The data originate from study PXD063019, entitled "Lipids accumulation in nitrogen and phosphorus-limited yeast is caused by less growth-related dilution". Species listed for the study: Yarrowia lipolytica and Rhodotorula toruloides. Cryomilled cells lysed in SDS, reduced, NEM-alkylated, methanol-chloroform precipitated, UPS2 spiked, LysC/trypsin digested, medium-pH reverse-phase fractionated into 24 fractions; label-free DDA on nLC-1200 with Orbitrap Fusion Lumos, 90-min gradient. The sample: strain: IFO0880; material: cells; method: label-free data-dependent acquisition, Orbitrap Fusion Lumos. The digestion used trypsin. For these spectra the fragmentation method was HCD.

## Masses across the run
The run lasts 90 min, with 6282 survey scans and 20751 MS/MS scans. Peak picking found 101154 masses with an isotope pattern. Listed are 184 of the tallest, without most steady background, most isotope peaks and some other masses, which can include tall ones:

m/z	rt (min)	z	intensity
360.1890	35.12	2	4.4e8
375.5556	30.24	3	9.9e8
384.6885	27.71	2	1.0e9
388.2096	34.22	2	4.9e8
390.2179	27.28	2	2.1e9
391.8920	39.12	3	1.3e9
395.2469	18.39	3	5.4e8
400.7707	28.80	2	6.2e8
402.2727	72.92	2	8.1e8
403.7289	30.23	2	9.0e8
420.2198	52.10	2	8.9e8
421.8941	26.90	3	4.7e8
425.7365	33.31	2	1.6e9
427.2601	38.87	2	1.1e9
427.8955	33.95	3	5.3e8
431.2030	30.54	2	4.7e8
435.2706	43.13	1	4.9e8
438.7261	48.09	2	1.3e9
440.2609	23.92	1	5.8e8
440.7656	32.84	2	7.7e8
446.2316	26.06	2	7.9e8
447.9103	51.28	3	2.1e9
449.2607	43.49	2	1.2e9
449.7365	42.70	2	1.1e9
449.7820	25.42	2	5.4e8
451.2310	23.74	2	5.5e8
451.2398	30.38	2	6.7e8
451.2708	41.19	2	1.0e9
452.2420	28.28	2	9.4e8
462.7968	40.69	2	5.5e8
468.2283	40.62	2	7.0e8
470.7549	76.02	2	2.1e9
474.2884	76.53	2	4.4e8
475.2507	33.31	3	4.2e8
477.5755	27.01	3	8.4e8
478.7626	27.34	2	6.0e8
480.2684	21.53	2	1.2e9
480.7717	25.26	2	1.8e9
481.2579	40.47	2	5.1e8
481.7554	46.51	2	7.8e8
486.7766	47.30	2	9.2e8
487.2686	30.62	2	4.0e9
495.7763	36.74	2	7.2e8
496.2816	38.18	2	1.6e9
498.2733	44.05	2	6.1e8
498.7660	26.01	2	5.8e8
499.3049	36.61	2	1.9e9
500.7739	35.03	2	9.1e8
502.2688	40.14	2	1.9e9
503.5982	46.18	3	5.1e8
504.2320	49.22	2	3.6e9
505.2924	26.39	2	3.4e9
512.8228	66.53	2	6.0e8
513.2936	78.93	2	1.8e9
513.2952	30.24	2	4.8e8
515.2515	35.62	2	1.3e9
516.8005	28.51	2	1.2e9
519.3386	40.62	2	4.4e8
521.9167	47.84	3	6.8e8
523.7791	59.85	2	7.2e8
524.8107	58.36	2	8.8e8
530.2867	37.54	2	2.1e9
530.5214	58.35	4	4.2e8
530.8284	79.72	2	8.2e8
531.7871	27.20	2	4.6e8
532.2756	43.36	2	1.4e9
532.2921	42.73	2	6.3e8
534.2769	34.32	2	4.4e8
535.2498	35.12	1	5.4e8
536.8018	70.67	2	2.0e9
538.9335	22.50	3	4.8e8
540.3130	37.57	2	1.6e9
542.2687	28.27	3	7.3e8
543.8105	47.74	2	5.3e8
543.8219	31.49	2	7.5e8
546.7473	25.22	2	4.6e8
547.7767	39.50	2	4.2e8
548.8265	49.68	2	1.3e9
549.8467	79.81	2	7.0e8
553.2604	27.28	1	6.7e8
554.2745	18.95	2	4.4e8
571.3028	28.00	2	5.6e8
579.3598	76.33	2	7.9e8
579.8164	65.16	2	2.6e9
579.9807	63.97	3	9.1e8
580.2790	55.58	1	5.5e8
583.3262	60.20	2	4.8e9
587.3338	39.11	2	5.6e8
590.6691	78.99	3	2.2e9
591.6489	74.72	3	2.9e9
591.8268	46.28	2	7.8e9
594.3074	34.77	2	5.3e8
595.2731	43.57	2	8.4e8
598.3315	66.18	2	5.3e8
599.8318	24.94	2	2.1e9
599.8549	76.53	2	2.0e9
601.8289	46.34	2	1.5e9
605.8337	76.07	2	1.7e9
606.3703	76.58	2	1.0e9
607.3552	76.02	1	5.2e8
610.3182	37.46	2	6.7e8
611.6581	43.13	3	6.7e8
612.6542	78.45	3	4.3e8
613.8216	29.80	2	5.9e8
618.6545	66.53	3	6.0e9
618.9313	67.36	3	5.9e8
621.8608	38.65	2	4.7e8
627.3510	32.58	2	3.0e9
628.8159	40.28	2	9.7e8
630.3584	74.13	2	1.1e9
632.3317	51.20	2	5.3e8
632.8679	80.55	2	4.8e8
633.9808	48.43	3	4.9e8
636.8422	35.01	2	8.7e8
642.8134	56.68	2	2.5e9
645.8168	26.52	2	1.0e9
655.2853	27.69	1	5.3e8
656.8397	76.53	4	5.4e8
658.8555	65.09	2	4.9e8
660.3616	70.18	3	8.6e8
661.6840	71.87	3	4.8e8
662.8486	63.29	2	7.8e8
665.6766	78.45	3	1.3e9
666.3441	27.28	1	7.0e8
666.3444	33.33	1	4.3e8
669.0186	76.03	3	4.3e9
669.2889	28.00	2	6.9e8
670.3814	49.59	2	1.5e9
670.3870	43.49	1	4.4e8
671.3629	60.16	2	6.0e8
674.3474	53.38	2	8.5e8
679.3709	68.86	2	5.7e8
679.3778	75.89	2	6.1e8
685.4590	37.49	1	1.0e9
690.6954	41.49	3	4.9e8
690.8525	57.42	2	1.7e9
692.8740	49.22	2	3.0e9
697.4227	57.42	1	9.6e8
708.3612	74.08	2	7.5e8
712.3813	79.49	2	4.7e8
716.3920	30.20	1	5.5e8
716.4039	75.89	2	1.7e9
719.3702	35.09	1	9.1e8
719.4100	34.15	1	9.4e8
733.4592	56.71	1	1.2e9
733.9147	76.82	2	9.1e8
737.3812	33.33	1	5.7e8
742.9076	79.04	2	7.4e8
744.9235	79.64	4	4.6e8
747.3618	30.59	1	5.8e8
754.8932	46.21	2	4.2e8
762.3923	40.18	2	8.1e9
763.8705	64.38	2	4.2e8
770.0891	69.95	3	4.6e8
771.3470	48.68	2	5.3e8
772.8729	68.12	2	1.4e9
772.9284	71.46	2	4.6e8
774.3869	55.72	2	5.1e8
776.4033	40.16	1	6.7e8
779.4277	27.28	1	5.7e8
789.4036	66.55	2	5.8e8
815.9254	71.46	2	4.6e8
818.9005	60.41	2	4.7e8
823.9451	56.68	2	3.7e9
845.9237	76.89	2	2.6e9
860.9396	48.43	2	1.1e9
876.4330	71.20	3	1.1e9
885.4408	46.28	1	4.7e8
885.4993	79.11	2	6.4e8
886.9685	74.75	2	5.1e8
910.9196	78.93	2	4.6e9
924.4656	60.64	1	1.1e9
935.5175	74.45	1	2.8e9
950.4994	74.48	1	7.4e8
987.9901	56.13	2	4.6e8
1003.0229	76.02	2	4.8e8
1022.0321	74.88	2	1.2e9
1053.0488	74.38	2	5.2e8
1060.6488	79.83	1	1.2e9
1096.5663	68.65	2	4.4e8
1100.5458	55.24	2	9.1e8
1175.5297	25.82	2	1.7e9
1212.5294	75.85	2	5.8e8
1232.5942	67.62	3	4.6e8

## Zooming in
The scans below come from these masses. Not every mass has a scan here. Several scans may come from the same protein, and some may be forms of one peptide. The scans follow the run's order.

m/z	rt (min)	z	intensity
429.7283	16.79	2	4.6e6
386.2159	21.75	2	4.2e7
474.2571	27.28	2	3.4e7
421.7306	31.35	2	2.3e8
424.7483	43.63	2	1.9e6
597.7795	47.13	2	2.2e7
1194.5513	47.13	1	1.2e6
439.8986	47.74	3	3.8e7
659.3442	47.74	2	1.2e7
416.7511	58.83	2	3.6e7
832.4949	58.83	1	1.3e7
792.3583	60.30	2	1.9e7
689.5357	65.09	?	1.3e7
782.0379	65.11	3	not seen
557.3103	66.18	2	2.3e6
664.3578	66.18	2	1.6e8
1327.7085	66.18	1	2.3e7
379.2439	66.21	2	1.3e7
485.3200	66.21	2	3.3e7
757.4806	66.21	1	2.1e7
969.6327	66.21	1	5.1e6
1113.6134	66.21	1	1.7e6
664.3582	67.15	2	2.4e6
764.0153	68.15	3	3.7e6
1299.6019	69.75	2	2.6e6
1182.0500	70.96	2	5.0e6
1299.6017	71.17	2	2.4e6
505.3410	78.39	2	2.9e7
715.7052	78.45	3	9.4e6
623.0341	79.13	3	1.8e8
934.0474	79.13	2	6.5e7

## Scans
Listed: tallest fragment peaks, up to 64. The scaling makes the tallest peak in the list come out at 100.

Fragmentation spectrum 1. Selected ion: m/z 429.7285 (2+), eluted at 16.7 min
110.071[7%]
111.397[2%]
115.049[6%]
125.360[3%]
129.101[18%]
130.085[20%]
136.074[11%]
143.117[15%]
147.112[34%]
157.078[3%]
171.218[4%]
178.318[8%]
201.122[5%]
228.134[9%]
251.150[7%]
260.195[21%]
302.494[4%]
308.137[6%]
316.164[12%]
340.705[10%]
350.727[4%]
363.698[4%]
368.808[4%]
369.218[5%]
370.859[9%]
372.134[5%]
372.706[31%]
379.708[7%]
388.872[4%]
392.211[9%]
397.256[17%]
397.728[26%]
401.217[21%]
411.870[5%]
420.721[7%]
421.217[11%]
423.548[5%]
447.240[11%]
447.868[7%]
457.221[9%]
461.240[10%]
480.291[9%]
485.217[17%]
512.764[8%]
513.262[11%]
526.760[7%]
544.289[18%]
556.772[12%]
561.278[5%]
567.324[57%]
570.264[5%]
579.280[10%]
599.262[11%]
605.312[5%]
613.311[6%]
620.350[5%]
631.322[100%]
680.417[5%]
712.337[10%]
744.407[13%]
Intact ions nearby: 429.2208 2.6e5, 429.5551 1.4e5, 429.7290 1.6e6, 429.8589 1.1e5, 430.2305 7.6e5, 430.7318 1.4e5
Top hit: GGLSM(+15.99)HIK
Confidence: 99%
Lower-ranked matches: n/a
From: GDP-mannose 4,6 dehydratase (RHTO0S_03e11452g, A0A061AV58)
Ions assigned: y5+ 631.32; y5-CH4SO+ 567.32; y1+ 147.11; y6++ 372.71; prec-CH4SO++ 397.73; y7++ 401.22; y2+ 260.20; y1-NH3+ 130.09; y4+ 544.29; y1-H2O+ 129.10; int. LSM(+15.99)H 485.22; y3+ 397.26; y6+ 744.41; y5++ 316.16; b6+ 599.26; prec-NH3++ 421.22; y6-CH4SO++ 340.71; b7+ 712.34; b3+ 228.13; y4-CH4SO+ 480.29; y7-H2O++ 392.21; prec-H2O++ 420.72; int. HI 251.15; imm H 110.07; b2+ 115.05; y5-H2O+ 613.31; int. LS 201.12; int. SM(+15.99)H 372.13; y7-CH4SO++ 369.22; y6-H2O++ 363.70

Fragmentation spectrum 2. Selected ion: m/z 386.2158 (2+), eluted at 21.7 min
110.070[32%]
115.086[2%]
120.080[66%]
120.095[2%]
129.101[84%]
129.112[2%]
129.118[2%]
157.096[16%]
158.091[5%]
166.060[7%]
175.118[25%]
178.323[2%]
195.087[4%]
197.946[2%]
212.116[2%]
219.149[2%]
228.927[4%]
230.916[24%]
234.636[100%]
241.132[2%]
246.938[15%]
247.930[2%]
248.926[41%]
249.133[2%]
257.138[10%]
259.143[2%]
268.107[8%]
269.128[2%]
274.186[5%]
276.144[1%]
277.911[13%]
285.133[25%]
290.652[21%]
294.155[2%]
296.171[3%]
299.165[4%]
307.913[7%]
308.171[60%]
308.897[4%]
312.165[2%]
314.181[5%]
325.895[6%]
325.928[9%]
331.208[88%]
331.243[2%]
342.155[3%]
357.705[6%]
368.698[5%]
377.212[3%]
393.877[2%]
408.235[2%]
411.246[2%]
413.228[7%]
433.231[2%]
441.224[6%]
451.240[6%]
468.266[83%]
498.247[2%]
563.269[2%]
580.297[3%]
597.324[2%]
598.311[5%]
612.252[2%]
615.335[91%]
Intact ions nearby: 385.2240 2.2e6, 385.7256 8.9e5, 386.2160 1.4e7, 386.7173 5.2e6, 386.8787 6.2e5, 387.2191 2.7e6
Top hit: GVFHGVR
Confidence: 99%
Lower-ranked matches: n/a
From: Tryptophan synthase (FGENESH: predicted gene_1.799, A0A0K3C7V9)
Ions assigned: y4++ 234.64; y5+ 615.34; y3+ 331.21; a2+ 129.10; y4+ 468.27; imm F 120.08; y5++ 308.17; imm H 110.07; int. FH 285.13; y1+ 175.12; b2+ 157.10; int. FH-CO 257.14; a4+ 413.23; y6++ 357.71; y4-NH3+ 451.24; b4+ 441.22; y5-NH3+ 598.31; y3-NH3+ 314.18; y1-NH3+ 158.09; y2+ 274.19; int. HG 195.09; prec-H2O++ 377.21; int. FHG 342.16; int. HGV 294.16; b5+ 498.25; imm R 129.11

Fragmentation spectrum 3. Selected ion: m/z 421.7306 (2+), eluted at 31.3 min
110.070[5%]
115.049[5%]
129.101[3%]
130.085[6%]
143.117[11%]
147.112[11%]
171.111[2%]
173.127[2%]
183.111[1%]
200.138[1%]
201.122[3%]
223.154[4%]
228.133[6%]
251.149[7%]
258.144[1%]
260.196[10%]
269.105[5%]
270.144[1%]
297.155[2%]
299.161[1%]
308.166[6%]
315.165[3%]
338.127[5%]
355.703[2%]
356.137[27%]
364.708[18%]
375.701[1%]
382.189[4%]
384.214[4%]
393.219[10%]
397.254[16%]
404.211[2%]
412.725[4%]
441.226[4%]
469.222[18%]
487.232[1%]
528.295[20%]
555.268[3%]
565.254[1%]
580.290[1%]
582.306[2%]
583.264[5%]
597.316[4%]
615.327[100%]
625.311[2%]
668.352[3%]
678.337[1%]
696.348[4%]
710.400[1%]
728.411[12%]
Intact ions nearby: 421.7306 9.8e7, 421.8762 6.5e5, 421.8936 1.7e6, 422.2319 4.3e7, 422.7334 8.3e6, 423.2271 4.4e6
Compared with scan 1, the neutral mass is about 16.00 Da lighter. Recurring here: scan 1's b2+, b3+, y1+, y2+ and y3+. Shifted by that mass, divided by the ion's charge: scan 1's b6+ to 583.26, b7+ to 696.35, y4+ to 528.30, y5+ to 615.33, y5++ to 308.17.
Top hit: GGLSMHIK
Confidence: 99%
Lower-ranked matches: n/a
From: GDP-mannose 4,6 dehydratase (RHTO0S_03e11452g, A0A061AV58)
Ions assigned: y5+ 615.33; int. SMH 356.14; y4+ 528.30; y6++ 364.71; int. LSMH 469.22; y3+ 397.25; y6+ 728.41; int. GL-CO 143.12; y1+ 147.11; y7++ 393.22; y2+ 260.20; int. HI 251.15; b3+ 228.13; y5++ 308.17; y1-NH3+ 130.09; imm H 110.07; int. MH 269.11; b6+ 583.26; b2+ 115.05; int. SMH-H2O 338.13; y7-H2O++ 384.21; prec-H2O++ 412.73; int. MHI 382.19; y5-H2O+ 597.32; b7+ 696.35; int. HI-CO 223.15; a6+ 555.27; y1-H2O+ 129.10; b4+ 315.17; int. LS 201.12; a7+ 668.35; int. LS-CO 173.13; y6-H2O++ 355.70; int. GL 171.11; b4-H2O+ 297.16; int. LS-H2O 183.11; b6-H2O+ 565.25; y6-H2O+ 710.40; int. GLS 258.14; y5-H2O++ 299.16; b7-H2O+ 678.34; a3+ 200.14

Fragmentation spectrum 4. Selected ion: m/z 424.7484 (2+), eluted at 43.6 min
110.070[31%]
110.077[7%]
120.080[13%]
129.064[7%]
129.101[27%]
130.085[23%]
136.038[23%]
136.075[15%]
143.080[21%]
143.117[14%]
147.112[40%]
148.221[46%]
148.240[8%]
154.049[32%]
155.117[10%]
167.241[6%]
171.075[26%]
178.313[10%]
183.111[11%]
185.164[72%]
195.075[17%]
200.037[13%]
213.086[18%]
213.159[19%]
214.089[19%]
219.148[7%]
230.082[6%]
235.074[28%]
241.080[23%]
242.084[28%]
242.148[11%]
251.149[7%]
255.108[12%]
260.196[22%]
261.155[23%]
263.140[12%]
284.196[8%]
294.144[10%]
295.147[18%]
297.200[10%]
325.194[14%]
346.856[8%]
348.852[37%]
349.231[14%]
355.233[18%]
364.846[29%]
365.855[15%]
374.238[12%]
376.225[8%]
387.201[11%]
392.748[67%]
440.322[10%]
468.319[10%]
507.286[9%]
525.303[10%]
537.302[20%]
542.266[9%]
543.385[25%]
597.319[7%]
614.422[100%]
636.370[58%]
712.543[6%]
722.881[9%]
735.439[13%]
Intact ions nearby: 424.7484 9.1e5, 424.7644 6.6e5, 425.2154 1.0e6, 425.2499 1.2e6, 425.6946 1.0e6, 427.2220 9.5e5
Top hit: SM(+15.99)AGLLLK
Confidence: 95%
Lower-ranked matches: n/a
From: RHTO0S25e01750g1_1 (RHTO0S_25e01750g, A0A061BMX3)
Ions assigned: y6+ 614.42; prec-CH4SO++ 392.75; y1+ 147.11; b2+ 235.07; y1-H2O+ 129.10; b2-CH4SO+ 171.08; y5+ 543.39; y1-NH3+ 130.09; y2+ 260.20; b6-CH4SO+ 525.30

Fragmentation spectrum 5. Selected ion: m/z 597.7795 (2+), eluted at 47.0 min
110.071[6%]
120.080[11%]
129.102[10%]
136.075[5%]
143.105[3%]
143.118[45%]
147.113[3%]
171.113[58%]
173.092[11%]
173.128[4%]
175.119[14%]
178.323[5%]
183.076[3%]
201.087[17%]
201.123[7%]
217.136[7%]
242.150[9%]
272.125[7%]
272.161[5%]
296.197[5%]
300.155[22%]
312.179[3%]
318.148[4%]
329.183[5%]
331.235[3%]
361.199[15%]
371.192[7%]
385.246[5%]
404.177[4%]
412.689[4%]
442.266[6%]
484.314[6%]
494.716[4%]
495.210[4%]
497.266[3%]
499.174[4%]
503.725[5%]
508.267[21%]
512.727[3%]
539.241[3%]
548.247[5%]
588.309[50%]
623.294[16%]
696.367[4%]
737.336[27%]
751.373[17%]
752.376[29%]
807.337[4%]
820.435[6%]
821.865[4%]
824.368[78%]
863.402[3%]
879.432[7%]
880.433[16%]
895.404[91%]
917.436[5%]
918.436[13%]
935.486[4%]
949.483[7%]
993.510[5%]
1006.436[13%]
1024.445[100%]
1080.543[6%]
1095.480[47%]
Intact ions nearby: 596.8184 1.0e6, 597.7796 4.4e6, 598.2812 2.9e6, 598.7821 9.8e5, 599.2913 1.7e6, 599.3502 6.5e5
Top hit: VAEASNDFWR
Confidence: 99%
Lower-ranked matches: n/a
From: RRM domain-containing protein (FGENESH: predicted gene_6.281, A0A0K3CEX8)
Ions assigned: y8+ 1024.45; y7+ 895.40; y6+ 824.37; b2+ 171.11; y9+ 1095.48; a2+ 143.12; y5+ 737.34; b3+ 300.16; y3+ 508.27; int. AE 201.09; y4+ 623.29; y2+ 361.20; y1+ 175.12; y8-H2O+ 1006.44; int. AE-CO 173.09; imm F 120.08; int. AEA 272.13; b4+ 371.19; y9++ 548.25; a3+ 272.16; y8-H2O++ 503.73; y6++ 412.69; y6-NH3++ 404.18; y6-NH3+ 807.34; int. AE-H2O 183.08; y8++ 512.73; y9-H2O++ 539.24

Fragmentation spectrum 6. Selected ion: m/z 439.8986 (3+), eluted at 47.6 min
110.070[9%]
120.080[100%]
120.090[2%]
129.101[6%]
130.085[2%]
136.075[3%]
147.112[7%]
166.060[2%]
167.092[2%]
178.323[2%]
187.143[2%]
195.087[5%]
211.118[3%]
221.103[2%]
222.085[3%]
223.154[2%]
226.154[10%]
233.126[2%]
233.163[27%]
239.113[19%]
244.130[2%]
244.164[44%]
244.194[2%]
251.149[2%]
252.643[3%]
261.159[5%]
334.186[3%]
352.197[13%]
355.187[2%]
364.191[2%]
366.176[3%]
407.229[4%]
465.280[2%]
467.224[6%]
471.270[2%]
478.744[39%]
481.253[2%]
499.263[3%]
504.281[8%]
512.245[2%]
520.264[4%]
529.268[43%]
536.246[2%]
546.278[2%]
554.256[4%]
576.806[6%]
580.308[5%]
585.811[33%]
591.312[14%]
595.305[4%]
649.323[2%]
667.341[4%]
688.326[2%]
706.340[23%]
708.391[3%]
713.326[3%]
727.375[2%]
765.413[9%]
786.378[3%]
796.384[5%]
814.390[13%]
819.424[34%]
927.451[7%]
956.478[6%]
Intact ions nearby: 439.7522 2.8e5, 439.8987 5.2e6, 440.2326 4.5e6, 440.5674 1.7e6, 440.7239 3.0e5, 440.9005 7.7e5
Top hit: FLTHIDSPYPK
Confidence: 99%
Lower-ranked matches: n/a
From: RHTO0S25e01750g1_1 (RHTO0S_25e01750g, A0A061BMX3)
Ions assigned: imm F 120.08; y2+ 244.16; y9++ 529.27; y8++ 478.74; y7+ 819.42; y10++ 585.81; a2+ 233.16; y6+ 706.34; int. TH 239.11; y5+ 591.31; int. LTH 352.20; y2-H2O+ 226.15; imm H 110.07; y4+ 504.28; y1+ 147.11; y10-H2O++ 576.81; y8+ 956.48; y1-H2O+ 129.10; int. THID 467.22; b2+ 261.16; y9-H2O++ 520.26; y3+ 407.23; imm Y 136.08; b4+ 499.26; int. LTH-H2O 334.19; y4++ 252.64; int. TH-CO 211.12; int. HID 366.18; int. HI-CO 223.15; y6-H2O+ 688.33; int. LTHI 465.28; y1-NH3+ 130.09; a4+ 471.27; int. HI 251.15; b6++ 364.19; y4-NH3++ 244.13; int. TH-H2O 221.10; b6-H2O++ 355.19; b4-H2O+ 481.25; b6+ 727.38

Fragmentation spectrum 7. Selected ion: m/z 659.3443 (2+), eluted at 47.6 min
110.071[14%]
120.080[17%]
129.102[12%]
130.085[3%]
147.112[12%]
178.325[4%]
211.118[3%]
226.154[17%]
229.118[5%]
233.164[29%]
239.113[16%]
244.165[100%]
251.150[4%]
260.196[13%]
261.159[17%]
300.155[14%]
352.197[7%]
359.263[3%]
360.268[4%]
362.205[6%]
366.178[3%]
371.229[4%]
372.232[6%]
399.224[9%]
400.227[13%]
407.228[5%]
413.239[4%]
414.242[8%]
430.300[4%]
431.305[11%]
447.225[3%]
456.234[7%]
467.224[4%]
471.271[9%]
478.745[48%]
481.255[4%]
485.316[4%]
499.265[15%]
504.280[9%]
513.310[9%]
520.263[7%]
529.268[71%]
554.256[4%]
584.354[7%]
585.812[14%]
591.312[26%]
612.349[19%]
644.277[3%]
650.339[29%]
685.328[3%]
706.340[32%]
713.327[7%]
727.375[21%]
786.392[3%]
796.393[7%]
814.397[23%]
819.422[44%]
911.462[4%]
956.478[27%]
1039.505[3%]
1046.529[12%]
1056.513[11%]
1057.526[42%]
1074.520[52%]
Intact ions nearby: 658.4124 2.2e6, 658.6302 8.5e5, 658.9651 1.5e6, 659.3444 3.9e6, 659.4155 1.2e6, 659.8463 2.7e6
The same neutral mass as scan 6, in a different charge state and at about the same time. Recurring here: that scan's y4+, y5+, y6+, y7+, y8+, y8++, y9++ and y10++.
Top hit: FLTHIDSPYPK
Confidence: 99%
Lower-ranked matches: n/a
From: RHTO0S25e01750g1_1 (RHTO0S_25e01750g, A0A061BMX3)
Ions assigned: y2+ 244.17; y9++ 529.27; b9+ 1074.52; y8++ 478.75; y7+ 819.42; y9+ 1057.53; y6+ 706.34; a2+ 233.16; prec-H2O++ 650.34; y8+ 956.48; y5+ 591.31; b6+ 727.38; b5+ 612.35; b2+ 261.16; y2-H2O+ 226.15; imm F 120.08; int. TH 239.11; b4+ 499.27; imm H 110.07; y10++ 585.81; y1-H2O+ 129.10; y1+ 147.11; a9+ 1046.53; b9-H2O+ 1056.51; a4+ 471.27; y4+ 504.28; a5+ 584.35; y9-H2O++ 520.26; int. LTH 352.20; b8++ 456.23; b7-H2O+ 796.39; b3+ 362.21; y3+ 407.23; int. ID 229.12; b4-H2O+ 481.26; int. HI 251.15; b8+ 911.46; int. THID 467.22; int. TH-CO 211.12; int. HID 366.18; b8-H2O++ 447.23; y1-NH3+ 130.09

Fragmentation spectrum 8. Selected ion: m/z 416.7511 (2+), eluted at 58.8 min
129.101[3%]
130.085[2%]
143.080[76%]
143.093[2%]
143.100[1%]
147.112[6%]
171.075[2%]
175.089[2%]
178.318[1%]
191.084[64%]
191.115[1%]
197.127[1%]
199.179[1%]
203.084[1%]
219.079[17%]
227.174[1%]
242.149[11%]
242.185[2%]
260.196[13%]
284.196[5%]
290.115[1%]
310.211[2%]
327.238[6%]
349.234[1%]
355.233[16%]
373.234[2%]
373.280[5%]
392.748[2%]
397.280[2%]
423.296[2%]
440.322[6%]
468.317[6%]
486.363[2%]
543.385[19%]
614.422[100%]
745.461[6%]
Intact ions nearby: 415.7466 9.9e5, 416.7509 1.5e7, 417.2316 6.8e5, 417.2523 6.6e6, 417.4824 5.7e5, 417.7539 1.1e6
Relative to scan 4, the neutral mass is about 15.99 Da lighter. The peaks in common include scan 4's y1+, y2+, y5+ and y6+. Shifted by that mass: scan 4's b2+ to 219.08.
Top hit: SMAGLLLK
Confidence: 99%
Lower-ranked matches: n/a
From: RHTO0S25e01750g1_1 (RHTO0S_25e01750g, A0A061BMX3)
Ions assigned: y6+ 614.42; a2+ 191.08; y5+ 543.39; b2+ 219.08; int. AGLL 355.23; y2+ 260.20; int. AGL 242.15; y1+ 147.11; y7+ 745.46; int. GLL 284.20; y3+ 373.28; y1-H2O+ 129.10; y1-NH3+ 130.09; y4+ 486.36; y2-H2O+ 242.19; int. GLLL 397.28; y7++ 373.23; int. MA-CO 175.09; b3+ 290.12; int. LL 227.17; int. MA 203.08; int. LL-CO 199.18

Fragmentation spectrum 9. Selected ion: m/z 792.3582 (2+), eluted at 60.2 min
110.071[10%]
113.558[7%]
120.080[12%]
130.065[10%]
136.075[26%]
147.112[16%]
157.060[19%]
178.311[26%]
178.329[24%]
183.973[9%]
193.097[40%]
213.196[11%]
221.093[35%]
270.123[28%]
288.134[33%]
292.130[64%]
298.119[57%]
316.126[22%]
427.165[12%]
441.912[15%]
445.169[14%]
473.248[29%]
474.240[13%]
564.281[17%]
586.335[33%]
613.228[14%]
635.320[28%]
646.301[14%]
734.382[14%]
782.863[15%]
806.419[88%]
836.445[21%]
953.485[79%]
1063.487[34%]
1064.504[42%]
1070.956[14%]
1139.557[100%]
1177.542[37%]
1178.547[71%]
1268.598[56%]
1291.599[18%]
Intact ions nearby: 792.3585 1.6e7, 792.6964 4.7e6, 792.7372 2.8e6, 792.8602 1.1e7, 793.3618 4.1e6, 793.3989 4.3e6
Top hit: EWEGEFGYINRPS
Confidence: 99%
Lower-ranked matches: n/a
From: Tryptophan synthase (FGENESH: predicted gene_1.799, A0A0K3C7V9)
Ions assigned: y10+ 1139.56; y7+ 806.42; y8+ 953.49; b2-H2O+ 298.12; y11+ 1268.60; y9-H2O+ 1064.50; int. GY-CO 193.10; int. GY 221.09; a2+ 288.13; y5+ 586.34; y4+ 473.25; imm Y 136.08; b2+ 316.13; b3+ 445.17; b5-H2O+ 613.23; imm F 120.08; b3-H2O+ 427.17

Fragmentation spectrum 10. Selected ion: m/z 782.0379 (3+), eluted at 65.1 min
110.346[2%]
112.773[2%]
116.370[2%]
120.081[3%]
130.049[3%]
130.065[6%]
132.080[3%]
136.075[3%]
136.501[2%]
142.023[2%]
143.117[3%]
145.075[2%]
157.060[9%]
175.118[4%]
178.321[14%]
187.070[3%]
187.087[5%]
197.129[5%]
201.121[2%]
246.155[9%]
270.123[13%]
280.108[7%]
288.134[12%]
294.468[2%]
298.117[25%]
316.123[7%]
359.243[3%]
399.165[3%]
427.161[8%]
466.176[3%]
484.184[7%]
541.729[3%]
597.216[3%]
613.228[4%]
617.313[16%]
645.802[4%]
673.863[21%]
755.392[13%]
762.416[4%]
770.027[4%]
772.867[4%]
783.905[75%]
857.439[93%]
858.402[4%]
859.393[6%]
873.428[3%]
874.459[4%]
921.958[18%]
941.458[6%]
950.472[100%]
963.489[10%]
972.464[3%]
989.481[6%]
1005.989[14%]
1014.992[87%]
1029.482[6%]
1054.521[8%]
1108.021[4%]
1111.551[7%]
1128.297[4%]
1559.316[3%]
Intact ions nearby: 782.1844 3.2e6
Top hit: EWEGEFGYINRPSQLYEAR
Confidence: 99%
Lower-ranked matches: n/a
From: Tryptophan synthase (FGENESH: predicted gene_1.799, A0A0K3C7V9)
Ions assigned: y16++ 950.47; y14++ 857.44; y17++ 1014.99; y13++ 783.91; b2-H2O+ 298.12; y11++ 673.86; y15++ 921.96; y10++ 617.31; y17-H2O++ 1005.99; y12++ 755.39; a2+ 288.13; y8+ 963.49; y2+ 246.16; b3-H2O+ 427.16; b2+ 316.12; b4-H2O+ 484.18; y16-H2O++ 941.46; b5-H2O+ 613.23; y1+ 175.12; y18++ 1108.02; imm F 120.08; int. EG 187.07; imm Y 136.08

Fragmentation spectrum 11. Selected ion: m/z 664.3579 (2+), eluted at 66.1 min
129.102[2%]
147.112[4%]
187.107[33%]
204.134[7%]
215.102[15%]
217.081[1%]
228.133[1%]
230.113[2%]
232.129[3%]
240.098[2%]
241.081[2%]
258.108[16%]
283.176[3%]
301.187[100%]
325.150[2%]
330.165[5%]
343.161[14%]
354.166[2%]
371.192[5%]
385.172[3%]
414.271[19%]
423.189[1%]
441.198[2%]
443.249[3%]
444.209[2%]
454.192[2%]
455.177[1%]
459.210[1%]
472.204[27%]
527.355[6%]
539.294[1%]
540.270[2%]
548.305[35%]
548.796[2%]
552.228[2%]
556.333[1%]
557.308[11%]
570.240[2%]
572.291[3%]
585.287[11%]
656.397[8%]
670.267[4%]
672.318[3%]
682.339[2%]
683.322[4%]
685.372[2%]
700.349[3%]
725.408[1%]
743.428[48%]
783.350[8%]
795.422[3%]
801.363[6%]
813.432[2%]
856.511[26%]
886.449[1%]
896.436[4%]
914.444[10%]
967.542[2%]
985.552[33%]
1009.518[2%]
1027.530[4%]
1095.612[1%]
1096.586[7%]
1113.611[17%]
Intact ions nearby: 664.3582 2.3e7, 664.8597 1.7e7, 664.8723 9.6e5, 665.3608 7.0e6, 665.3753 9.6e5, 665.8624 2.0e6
Top hit: DVQEISEILPGK
Confidence: 99%
Lower-ranked matches: n/a
From: Tryptophan synthase (FGENESH: predicted gene_1.799, A0A0K3C7V9)
Ions assigned: y3+ 301.19; y7+ 743.43; y10-H2O++ 548.31; a2+ 187.11; y9+ 985.55; b4+ 472.20; y8+ 856.51; y4+ 414.27; y10+ 1113.61; int. QE 258.11; b2+ 215.10; b3+ 343.16; b5+ 585.29; y10++ 557.31; b8+ 914.44; b7-H2O+ 783.35; y6+ 656.40; y10-NH3+ 1096.59; y2+ 204.13; b7+ 801.36; y5+ 527.36; int. QEI 371.19; int. EIS 330.17; b9+ 1027.53; y1+ 147.11; b8-H2O+ 896.44; y3-H2O+ 283.18; int. ISEI 443.25; b6+ 672.32; y9-H2O+ 967.54; y1-H2O+ 129.10; int. QE-CO 230.11; b9-H2O+ 1009.52; b3-H2O+ 325.15; b4-H2O+ 454.19; a4+ 444.21; int. QE-H2O 240.10; y10-NH3++ 548.80; int. EISE 459.21; b4-NH3+ 455.18; int. VQ 228.13; a8+ 886.45; y10-H2O+ 1095.61; int. SE 217.08

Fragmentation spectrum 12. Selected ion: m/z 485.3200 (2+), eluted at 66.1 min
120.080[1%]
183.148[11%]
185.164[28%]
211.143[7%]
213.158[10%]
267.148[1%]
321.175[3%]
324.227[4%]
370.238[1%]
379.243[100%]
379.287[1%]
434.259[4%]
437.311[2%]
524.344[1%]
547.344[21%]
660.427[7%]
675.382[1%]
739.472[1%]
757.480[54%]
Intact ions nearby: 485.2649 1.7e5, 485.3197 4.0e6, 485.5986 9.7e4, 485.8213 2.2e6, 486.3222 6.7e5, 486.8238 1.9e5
Top hit: LVPILLSSK
Confidence: 99%
Lower-ranked matches: n/a
From: RHTO0S25e01750g1_1 (RHTO0S_25e01750g, A0A061BMX3)
Ions assigned: y7++ 379.24; y7+ 757.48; a2+ 185.16; y5+ 547.34; int. PI-CO 183.15; b2+ 213.16; int. PI 211.14; y6+ 660.43; y4+ 434.26; int. PIL 324.23; y3+ 321.18; int. PILL 437.31; int. PILLS 524.34; y7-H2O++ 370.24; y7-H2O+ 739.47

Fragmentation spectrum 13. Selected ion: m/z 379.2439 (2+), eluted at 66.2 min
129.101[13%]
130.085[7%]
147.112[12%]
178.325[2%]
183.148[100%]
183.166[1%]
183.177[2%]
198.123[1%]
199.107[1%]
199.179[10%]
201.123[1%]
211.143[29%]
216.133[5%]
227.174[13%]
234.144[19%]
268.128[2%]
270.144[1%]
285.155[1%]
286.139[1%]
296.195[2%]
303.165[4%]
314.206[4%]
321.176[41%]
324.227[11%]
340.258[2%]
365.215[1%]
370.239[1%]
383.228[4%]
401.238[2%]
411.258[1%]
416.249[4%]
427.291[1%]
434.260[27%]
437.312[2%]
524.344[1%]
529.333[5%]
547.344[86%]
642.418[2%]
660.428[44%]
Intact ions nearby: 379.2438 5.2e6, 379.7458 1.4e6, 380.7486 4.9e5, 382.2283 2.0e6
Relative to scan 12, the neutral mass is about 212.15 Da lighter. The two peak together, so the shorter may have broken off the longer in the ion source. Recurring here: that scan's y3+, y4+, y5+ and y6+.
Top hit: PILLSSK
Confidence: 99%
Lower-ranked matches: n/a
From: RHTO0S25e01750g1_1 (RHTO0S_25e01750g, A0A061BMX3)
Ions assigned: a2+ 183.15; y5+ 547.34; y6+ 660.43; y3+ 321.18; b2+ 211.14; y4+ 434.26; y2+ 234.14; y1-H2O+ 129.10; int. IL 227.17; y1+ 147.11; b3+ 324.23; int. IL-CO 199.18; y1-NH3+ 130.09; y2-H2O+ 216.13; y5-H2O+ 529.33; y3-H2O+ 303.17; int. LLS 314.21; y4-H2O+ 416.25; y6-H2O+ 642.42; int. LLS-H2O 296.20; int. ILL 340.26; b4+ 437.31; int. LLSS 401.24; prec-H2O++ 370.24; int. LS 201.12; b5+ 524.34; int. ILLS 427.29

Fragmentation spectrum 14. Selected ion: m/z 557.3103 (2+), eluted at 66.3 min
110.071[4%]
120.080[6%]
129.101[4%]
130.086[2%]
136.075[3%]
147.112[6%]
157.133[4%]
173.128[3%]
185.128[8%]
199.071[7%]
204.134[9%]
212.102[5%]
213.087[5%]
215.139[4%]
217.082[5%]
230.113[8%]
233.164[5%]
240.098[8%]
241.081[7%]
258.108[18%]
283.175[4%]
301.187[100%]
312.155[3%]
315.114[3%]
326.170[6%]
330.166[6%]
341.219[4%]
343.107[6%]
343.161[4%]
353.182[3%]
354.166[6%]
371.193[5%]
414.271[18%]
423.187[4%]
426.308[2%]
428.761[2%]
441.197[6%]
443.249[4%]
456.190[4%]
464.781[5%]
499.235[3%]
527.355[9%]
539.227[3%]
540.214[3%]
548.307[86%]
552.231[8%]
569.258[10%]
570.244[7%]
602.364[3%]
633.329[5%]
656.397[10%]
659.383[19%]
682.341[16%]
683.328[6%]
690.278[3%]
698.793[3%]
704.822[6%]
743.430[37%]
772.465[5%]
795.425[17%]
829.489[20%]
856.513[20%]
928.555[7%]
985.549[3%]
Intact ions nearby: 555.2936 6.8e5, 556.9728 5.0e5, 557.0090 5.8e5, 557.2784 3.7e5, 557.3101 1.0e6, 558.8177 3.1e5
Relative to scan 11, this peptide measures about 214.10 Da lighter. The two peak together, so the shorter may have broken off the longer in the ion source. Recurring here: scan 11's y2+, y3+, y4+, y5+, y6+, y7+, y8+ and y9+. Shifted by that mass: that scan's b4+ to 258.11 (b2+ here), b5+ to 371.19 (b3+ here).
Top hit: QEISEILPGK
Confidence: 99%
Lower-ranked matches: n/a
From: Tryptophan synthase (FGENESH: predicted gene_1.799, A0A0K3C7V9)
Ions assigned: y3+ 301.19; prec-H2O++ 548.31; y7+ 743.43; y8+ 856.51; b2+ 258.11; y4+ 414.27; b7-H2O+ 795.43; b6-H2O+ 682.34; y6+ 656.40; b5-H2O+ 569.26; y2+ 204.13; y5+ 527.36; b2-H2O+ 240.10; a2+ 230.11; b5-NH3+ 570.24; b2-NH3+ 241.08; int. SE-H2O 199.07; int. EIS 330.17; y1+ 147.11; b4-NH3+ 441.20; b6-NH3+ 683.33; b3-NH3+ 354.17; int. SE 217.08; b3+ 371.19; y3-H2O+ 283.18; int. ISEI 443.25; y1-H2O+ 129.10; b3-H2O+ 353.18; y9+ 985.55; int. EIS-H2O 312.16; y8++ 428.76; y1-NH3+ 130.09

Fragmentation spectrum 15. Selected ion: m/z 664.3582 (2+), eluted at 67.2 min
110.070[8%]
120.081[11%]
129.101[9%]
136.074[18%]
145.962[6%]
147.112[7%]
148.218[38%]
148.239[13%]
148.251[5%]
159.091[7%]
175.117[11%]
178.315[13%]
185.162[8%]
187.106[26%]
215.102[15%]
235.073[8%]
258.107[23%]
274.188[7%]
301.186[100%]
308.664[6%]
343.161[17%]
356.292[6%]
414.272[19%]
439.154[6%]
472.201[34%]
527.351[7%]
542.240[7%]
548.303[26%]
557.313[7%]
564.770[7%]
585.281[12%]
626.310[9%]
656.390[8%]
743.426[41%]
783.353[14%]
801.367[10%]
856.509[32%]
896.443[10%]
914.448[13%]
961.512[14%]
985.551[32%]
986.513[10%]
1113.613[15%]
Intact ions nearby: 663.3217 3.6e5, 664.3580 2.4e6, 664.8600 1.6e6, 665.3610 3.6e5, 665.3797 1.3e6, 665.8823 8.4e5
Same precursor as scan 11. Recurring here: that scan's y4+, y5+, y6+, y7+, y8+, y9+, y10+ and y10++.
Top hit: DVQEISEILPGK
Confidence: 99%
Lower-ranked matches: n/a
From: Tryptophan synthase (FGENESH: predicted gene_1.799, A0A0K3C7V9)
Ions assigned: y3+ 301.19; y7+ 743.43; b4+ 472.20; y9+ 985.55; y8+ 856.51; a2+ 187.11; y10-H2O++ 548.30; int. QE 258.11; y4+ 414.27; b3+ 343.16; y10+ 1113.61; b2+ 215.10; b7-H2O+ 783.35; b8+ 914.45; b5+ 585.28; b8-H2O+ 896.44; b7+ 801.37; y1-H2O+ 129.10; y6+ 656.39; y5+ 527.35; y10++ 557.31; y1+ 147.11

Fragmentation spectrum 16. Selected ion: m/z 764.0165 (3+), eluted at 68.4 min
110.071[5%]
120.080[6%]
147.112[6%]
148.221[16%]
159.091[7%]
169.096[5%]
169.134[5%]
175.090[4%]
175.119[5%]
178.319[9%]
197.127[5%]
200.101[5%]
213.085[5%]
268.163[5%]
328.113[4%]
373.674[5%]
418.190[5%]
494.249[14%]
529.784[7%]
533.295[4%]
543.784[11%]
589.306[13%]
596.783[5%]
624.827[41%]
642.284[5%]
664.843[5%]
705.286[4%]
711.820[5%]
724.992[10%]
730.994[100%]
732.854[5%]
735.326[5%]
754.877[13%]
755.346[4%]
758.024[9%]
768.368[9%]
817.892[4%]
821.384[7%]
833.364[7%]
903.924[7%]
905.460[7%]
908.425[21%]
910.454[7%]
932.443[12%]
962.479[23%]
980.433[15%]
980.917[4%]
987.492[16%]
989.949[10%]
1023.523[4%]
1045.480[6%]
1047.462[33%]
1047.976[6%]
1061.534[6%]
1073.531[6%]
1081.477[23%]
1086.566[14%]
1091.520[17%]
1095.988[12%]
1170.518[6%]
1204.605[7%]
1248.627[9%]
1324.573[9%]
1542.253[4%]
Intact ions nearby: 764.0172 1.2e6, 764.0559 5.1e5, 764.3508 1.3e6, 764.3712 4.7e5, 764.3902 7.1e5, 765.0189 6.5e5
Top hit: VPDDGGDVLTEFHSFGEAGQGR
Confidence: 99%
Lower-ranked matches: n/a
From: Beta-lactamase/transpeptidase-like protein (AAT19DRAFT_13295, A0A2T0AE53)
Ions assigned: y21+++ 730.99; y20++ 1047.46; y9+ 908.43; y18++ 932.44; y21++ 1095.99; y19++ 989.95; y14++ 768.37; prec-H2O+++ 758.02; y8+ 821.38; y17++ 903.92; imm F 120.08; y10+ 1045.48; a2+ 169.13; b2+ 197.13; y11++ 596.78; y1+ 175.12; b14++ 735.33; imm H 110.07; y13++ 711.82; y15++ 817.89; int. PDD 328.11

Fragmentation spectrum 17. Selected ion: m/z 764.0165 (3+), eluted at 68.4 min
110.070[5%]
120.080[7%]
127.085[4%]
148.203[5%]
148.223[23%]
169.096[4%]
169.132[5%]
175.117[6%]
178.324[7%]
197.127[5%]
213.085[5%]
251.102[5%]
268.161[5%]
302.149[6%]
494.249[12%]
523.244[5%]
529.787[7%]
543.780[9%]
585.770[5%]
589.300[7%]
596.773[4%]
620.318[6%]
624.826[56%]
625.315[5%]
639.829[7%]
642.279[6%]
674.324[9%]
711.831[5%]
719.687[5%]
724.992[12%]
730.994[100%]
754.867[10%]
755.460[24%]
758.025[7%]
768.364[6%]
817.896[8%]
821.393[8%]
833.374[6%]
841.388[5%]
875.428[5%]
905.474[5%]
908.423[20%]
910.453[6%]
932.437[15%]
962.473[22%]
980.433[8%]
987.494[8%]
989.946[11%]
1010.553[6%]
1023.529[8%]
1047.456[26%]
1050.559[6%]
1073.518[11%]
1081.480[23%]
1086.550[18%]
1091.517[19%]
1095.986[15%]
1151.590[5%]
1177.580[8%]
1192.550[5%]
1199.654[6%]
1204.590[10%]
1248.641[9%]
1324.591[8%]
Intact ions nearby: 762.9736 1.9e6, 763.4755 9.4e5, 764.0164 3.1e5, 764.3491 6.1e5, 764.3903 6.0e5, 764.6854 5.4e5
The same precursor as scan 16 and at about the same time. Recurring here: scan 16's y13++, y14++, y15++, y18++, y19++, y20++, y21++ and y21+++.
Top hit: VPDDGGDVLTEFHSFGEAGQGR
Confidence: 99%
Lower-ranked matches: n/a
From: Beta-lactamase/transpeptidase-like protein (AAT19DRAFT_13295, A0A2T0AE53)
Ions assigned: y21+++ 730.99; y20++ 1047.46; y9+ 908.42; y21++ 1095.99; y18++ 932.44; y19++ 989.95; y7+ 674.32; y15++ 817.90; y8+ 821.39; imm F 120.08; prec-H2O+++ 758.03; y1+ 175.12; y14++ 768.36; a2+ 169.13; imm H 110.07; y10++ 523.24; y11+ 1192.55; b2+ 197.13; y13++ 711.83; y16++ 875.43; y11++ 596.77

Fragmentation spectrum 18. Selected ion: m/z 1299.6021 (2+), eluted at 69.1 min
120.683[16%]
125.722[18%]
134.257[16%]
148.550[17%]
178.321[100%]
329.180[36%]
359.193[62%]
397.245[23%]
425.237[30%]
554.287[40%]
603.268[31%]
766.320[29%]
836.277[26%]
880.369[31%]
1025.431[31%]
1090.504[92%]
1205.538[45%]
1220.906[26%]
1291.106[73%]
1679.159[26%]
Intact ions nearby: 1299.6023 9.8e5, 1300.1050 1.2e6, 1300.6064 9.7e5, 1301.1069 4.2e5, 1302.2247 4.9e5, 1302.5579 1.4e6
Top hit: QSLIEFQQYQQDPINYDEPDK
Confidence: 90%
Lower-ranked matches: n/a
From: RHTO0S25e01750g1_1 (RHTO0S_25e01750g, A0A061BMX3)
Ions assigned: y9+ 1090.50; prec-NH3++ 1291.11; y3+ 359.19; y10+ 1205.54; b5-NH3+ 554.29; b3+ 329.18; y7+ 880.37; y5+ 603.27; b4-NH3+ 425.24; y6+ 766.32

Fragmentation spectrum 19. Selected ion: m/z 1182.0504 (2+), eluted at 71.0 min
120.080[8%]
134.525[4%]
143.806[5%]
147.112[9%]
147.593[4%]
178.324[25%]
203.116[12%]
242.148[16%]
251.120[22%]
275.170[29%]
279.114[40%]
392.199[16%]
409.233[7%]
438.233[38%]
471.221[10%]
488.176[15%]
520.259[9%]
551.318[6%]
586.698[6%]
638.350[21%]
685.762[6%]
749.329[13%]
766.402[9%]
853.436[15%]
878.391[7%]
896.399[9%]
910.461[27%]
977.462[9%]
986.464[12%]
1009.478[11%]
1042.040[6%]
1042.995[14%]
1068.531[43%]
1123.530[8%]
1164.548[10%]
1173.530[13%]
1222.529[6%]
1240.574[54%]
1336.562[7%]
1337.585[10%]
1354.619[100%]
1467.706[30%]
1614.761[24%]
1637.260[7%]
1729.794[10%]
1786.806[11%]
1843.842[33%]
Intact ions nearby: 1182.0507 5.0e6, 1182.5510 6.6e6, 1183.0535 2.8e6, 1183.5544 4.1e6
Top hit: FMIQGGDFINGDGTGSQSIYGAK
Confidence: 99%
Lower-ranked matches: n/a
From: Peptidyl-prolyl cis-trans isomerase (RHTO0S_06e01618g, A0A061AW48)
Ions assigned: y14+ 1354.62; y13+ 1240.57; y11+ 1068.53; b2+ 279.11; y4+ 438.23; y19+ 1843.84; y15+ 1467.71; y3+ 275.17; y9+ 910.46; y16+ 1614.76; a2+ 251.12; y6+ 638.35; b3+ 392.20; int. IQ 242.15; y8+ 853.44; y21++ 1043.00; b7+ 749.33; prec-NH3++ 1173.53; y20++ 986.46; b9+ 1009.48; y18+ 1786.81; y17+ 1729.79; y14-NH3+ 1337.59; y1+ 147.11; y7+ 766.40; b4+ 520.26; b8+ 896.40; b10+ 1123.53; imm F 120.08; b8-H2O+ 878.39; y5+ 551.32

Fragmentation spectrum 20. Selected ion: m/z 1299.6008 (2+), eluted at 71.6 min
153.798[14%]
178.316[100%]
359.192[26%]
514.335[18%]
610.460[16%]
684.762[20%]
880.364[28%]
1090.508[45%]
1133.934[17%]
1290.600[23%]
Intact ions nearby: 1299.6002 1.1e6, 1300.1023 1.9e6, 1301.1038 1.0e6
The same precursor as scan 18, but 2 min later. Recurring here: scan 18's y3+, y7+ and y9+.
Top hit: QSLIEFQQYQQDPINYDEPDK
Confidence: 60%
Lower-ranked matches: n/a
From: RHTO0S25e01750g1_1 (RHTO0S_25e01750g, A0A061BMX3), if the peptide is right
Ions assigned: y9+ 1090.51; y7+ 880.36; y3+ 359.19; prec-H2O++ 1290.60

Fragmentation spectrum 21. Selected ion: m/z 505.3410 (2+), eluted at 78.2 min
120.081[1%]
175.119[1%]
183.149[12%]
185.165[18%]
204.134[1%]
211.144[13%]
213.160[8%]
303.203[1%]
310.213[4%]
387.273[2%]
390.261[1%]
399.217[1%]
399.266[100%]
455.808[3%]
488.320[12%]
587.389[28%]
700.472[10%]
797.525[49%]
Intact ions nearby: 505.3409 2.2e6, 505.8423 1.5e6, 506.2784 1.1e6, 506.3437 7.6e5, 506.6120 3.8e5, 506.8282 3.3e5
Top hit: no confident match

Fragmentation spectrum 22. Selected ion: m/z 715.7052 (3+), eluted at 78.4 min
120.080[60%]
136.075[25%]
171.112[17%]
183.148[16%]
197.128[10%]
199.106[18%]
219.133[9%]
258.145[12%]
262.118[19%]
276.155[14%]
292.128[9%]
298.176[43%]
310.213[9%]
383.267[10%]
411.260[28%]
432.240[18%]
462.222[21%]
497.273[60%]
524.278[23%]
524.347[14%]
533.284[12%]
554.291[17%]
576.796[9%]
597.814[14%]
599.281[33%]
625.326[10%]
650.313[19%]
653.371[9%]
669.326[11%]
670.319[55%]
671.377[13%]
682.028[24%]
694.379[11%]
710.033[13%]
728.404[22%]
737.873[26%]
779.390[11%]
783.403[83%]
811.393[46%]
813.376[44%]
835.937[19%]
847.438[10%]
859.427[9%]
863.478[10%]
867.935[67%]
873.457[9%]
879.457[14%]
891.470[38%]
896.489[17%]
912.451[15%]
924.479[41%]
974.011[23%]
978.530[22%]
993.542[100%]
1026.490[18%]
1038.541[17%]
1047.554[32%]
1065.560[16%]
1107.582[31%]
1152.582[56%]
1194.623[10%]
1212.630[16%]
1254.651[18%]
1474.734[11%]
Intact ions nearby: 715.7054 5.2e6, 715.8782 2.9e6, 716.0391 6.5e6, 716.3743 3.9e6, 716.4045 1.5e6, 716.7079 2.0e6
Top hit: TPVILM(+15.99)GYFNPLLAHGEEK
Confidence: 95%
Lower-ranked matches: n/a
From: Tryptophan synthase (FGENESH: predicted gene_1.799, A0A0K3C7V9)
Ions assigned: y9+ 993.54; y7+ 783.40; y15++ 867.94; imm F 120.08; y9++ 497.27; b10+ 1152.58; y6+ 670.32; y14++ 811.39; b3+ 298.18; y16++ 924.48; b8+ 891.47; y5+ 599.28; y10+ 1107.58; b4+ 411.26; y13++ 737.87; imm Y 136.08; y18+++ 682.03; y17++ 974.01; b7+ 728.40; y4+ 462.22; int. FN 262.12; y15-CH4SO++ 835.94; y11+ 1254.65; b2+ 199.11; b9+ 1038.54; y10++ 554.29; y8+ 896.49; a2+ 171.11; y8-NH3+ 879.46; y2+ 276.16; b5+ 524.35; prec-NH3+++ 710.03; b6+ 671.38; y2-H2O+ 258.15; y13+ 1474.73; prec-CH4SO+++ 694.38; y14-CH4SO++ 779.39; int. PV 197.13; a8+ 863.48; a4+ 383.27; y15-NH3++ 859.43; b6-H2O+ 653.37; int. PVI 310.21; b8-H2O+ 873.46

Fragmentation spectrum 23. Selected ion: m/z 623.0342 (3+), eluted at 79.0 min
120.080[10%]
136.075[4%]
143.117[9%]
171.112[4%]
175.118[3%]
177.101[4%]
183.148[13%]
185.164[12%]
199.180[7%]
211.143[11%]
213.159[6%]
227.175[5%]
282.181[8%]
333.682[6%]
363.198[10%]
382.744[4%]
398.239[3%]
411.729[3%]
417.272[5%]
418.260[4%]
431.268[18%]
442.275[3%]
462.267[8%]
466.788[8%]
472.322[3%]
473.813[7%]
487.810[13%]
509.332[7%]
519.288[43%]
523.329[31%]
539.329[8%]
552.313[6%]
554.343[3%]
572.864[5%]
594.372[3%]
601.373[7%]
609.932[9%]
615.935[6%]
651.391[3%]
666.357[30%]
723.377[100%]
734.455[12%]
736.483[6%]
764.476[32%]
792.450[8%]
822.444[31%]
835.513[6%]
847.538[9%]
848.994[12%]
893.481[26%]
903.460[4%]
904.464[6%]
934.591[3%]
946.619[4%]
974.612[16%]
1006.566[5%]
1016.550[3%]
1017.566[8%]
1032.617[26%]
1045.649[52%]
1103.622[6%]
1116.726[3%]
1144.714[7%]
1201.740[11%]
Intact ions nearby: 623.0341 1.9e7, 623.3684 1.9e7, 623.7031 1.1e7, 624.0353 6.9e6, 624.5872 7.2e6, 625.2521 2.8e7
Top hit: GLLNRPIPLAVGFGVSTR
Confidence: 99%
Lower-ranked matches: n/a
From: Tryptophan synthase (FGENESH: predicted gene_1.799, A0A0K3C7V9)
Ions assigned: y7+ 723.38; b10+ 1045.65; y5+ 519.29; b7+ 764.48; b10++ 523.33; y8+ 822.44; y6+ 666.36; y9+ 893.48; b8++ 431.27; b9+ 974.61; b9++ 487.81; int. PI-CO 183.15; y16++ 848.99; b12+ 1201.74; int. PI 211.14; imm F 120.08; y3+ 363.20; a2+ 143.12; y4+ 462.27; y15++ 792.45; int. PLA 282.18; int. LL-CO 199.18; b11+ 1144.71; b12++ 601.37; a7+ 736.48; y11+ 1103.62; y11++ 552.31; y6++ 333.68; b11++ 572.86; y10+ 1006.57; int. LL 227.18; a9+ 946.62; b2+ 171.11; b7++ 382.74; b6+ 651.39; b5+ 554.34; b4+ 398.24; a11+ 1116.73; y1+ 175.12; y8++ 411.73

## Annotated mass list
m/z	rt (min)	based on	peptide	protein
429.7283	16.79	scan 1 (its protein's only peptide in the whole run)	GGLSM(+15.99)HIK	GDP-mannose 4,6 dehydratase (A0A061AV58) (rests on one peptide)
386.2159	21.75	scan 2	GVFHGVR	Tryptophan synthase (A0A0K3C7V9)
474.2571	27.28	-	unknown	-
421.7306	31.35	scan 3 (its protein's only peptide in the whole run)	GGLSMHIK	GDP-mannose 4,6 dehydratase (A0A061AV58) (rests on one peptide)
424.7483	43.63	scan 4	SM(+15.99)AGLLLK	RHTO0S25e01750g1_1 (A0A061BMX3)
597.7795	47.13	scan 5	VAEASNDFWR	RRM domain-containing protein (A0A0K3CEX8)
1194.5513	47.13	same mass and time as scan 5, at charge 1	VAEASNDFWR	RRM domain-containing protein (A0A0K3CEX8)
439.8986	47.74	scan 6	FLTHIDSPYPK	RHTO0S25e01750g1_1 (A0A061BMX3)
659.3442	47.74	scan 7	FLTHIDSPYPK	RHTO0S25e01750g1_1 (A0A061BMX3)
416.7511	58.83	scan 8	SMAGLLLK	RHTO0S25e01750g1_1 (A0A061BMX3)
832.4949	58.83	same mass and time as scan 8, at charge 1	SMAGLLLK	RHTO0S25e01750g1_1 (A0A061BMX3)
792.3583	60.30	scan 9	EWEGEFGYINRPS	Tryptophan synthase (A0A0K3C7V9)
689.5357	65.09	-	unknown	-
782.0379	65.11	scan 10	EWEGEFGYINRPSQLYEAR	Tryptophan synthase (A0A0K3C7V9)
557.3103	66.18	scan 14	QEISEILPGK	Tryptophan synthase (A0A0K3C7V9)
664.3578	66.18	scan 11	DVQEISEILPGK	Tryptophan synthase (A0A0K3C7V9)
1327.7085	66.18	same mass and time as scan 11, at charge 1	DVQEISEILPGK	Tryptophan synthase (A0A0K3C7V9)
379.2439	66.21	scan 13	PILLSSK	RHTO0S25e01750g1_1 (A0A061BMX3)
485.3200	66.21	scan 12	LVPILLSSK	RHTO0S25e01750g1_1 (A0A061BMX3)
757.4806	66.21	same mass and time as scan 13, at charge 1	PILLSSK	RHTO0S25e01750g1_1 (A0A061BMX3)
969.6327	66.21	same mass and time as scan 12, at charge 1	LVPILLSSK	RHTO0S25e01750g1_1 (A0A061BMX3)
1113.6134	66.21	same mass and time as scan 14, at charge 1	QEISEILPGK	Tryptophan synthase (A0A0K3C7V9)
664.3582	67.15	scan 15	DVQEISEILPGK	Tryptophan synthase (A0A0K3C7V9)
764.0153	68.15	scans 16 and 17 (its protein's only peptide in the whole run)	VPDDGGDVLTEFHSFGEAGQGR	Beta-lactamase/transpeptidase-like protein (A0A2T0AE53) (rests on one peptide)
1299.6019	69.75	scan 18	QSLIEFQQYQQDPINYDEPDK	RHTO0S25e01750g1_1 (A0A061BMX3)
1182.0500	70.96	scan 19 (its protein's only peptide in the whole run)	FMIQGGDFINGDGTGSQSIYGAK	Peptidyl-prolyl cis-trans isomerase (A0A061AW48) (rests on one peptide)
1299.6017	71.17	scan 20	QSLIEFQQYQQDPINYDEPDK (uncertain)	RHTO0S25e01750g1_1 (A0A061BMX3), if the peptide is right
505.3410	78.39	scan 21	unknown	-
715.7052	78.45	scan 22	TPVILM(+15.99)GYFNPLLAHGEEK	Tryptophan synthase (A0A0K3C7V9)
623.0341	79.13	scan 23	GLLNRPIPLAVGFGVSTR	Tryptophan synthase (A0A0K3C7V9)
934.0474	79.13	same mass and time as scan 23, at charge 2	GLLNRPIPLAVGFGVSTR	Tryptophan synthase (A0A0K3C7V9)

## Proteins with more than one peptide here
- Scans 2, 9, 10, 11, 14, 15, 22 and 23: 7 peptides of Tryptophan synthase (FGENESH: predicted gene_1.799, A0A0K3C7V9). These scans cover residues 96-114, 203-220, 337-355, 570-576 and 675-686 of its 704 residues.
- Scans 4, 6, 7, 8, 12, 13 and 18: 5 peptides of RHTO0S25e01750g1_1 (RHTO0S_25e01750g, A0A061BMX3). These scans cover residues 65-72, 180-190, 643-663 and 785-793 of its 921 residues. Scan 20 may belong here too.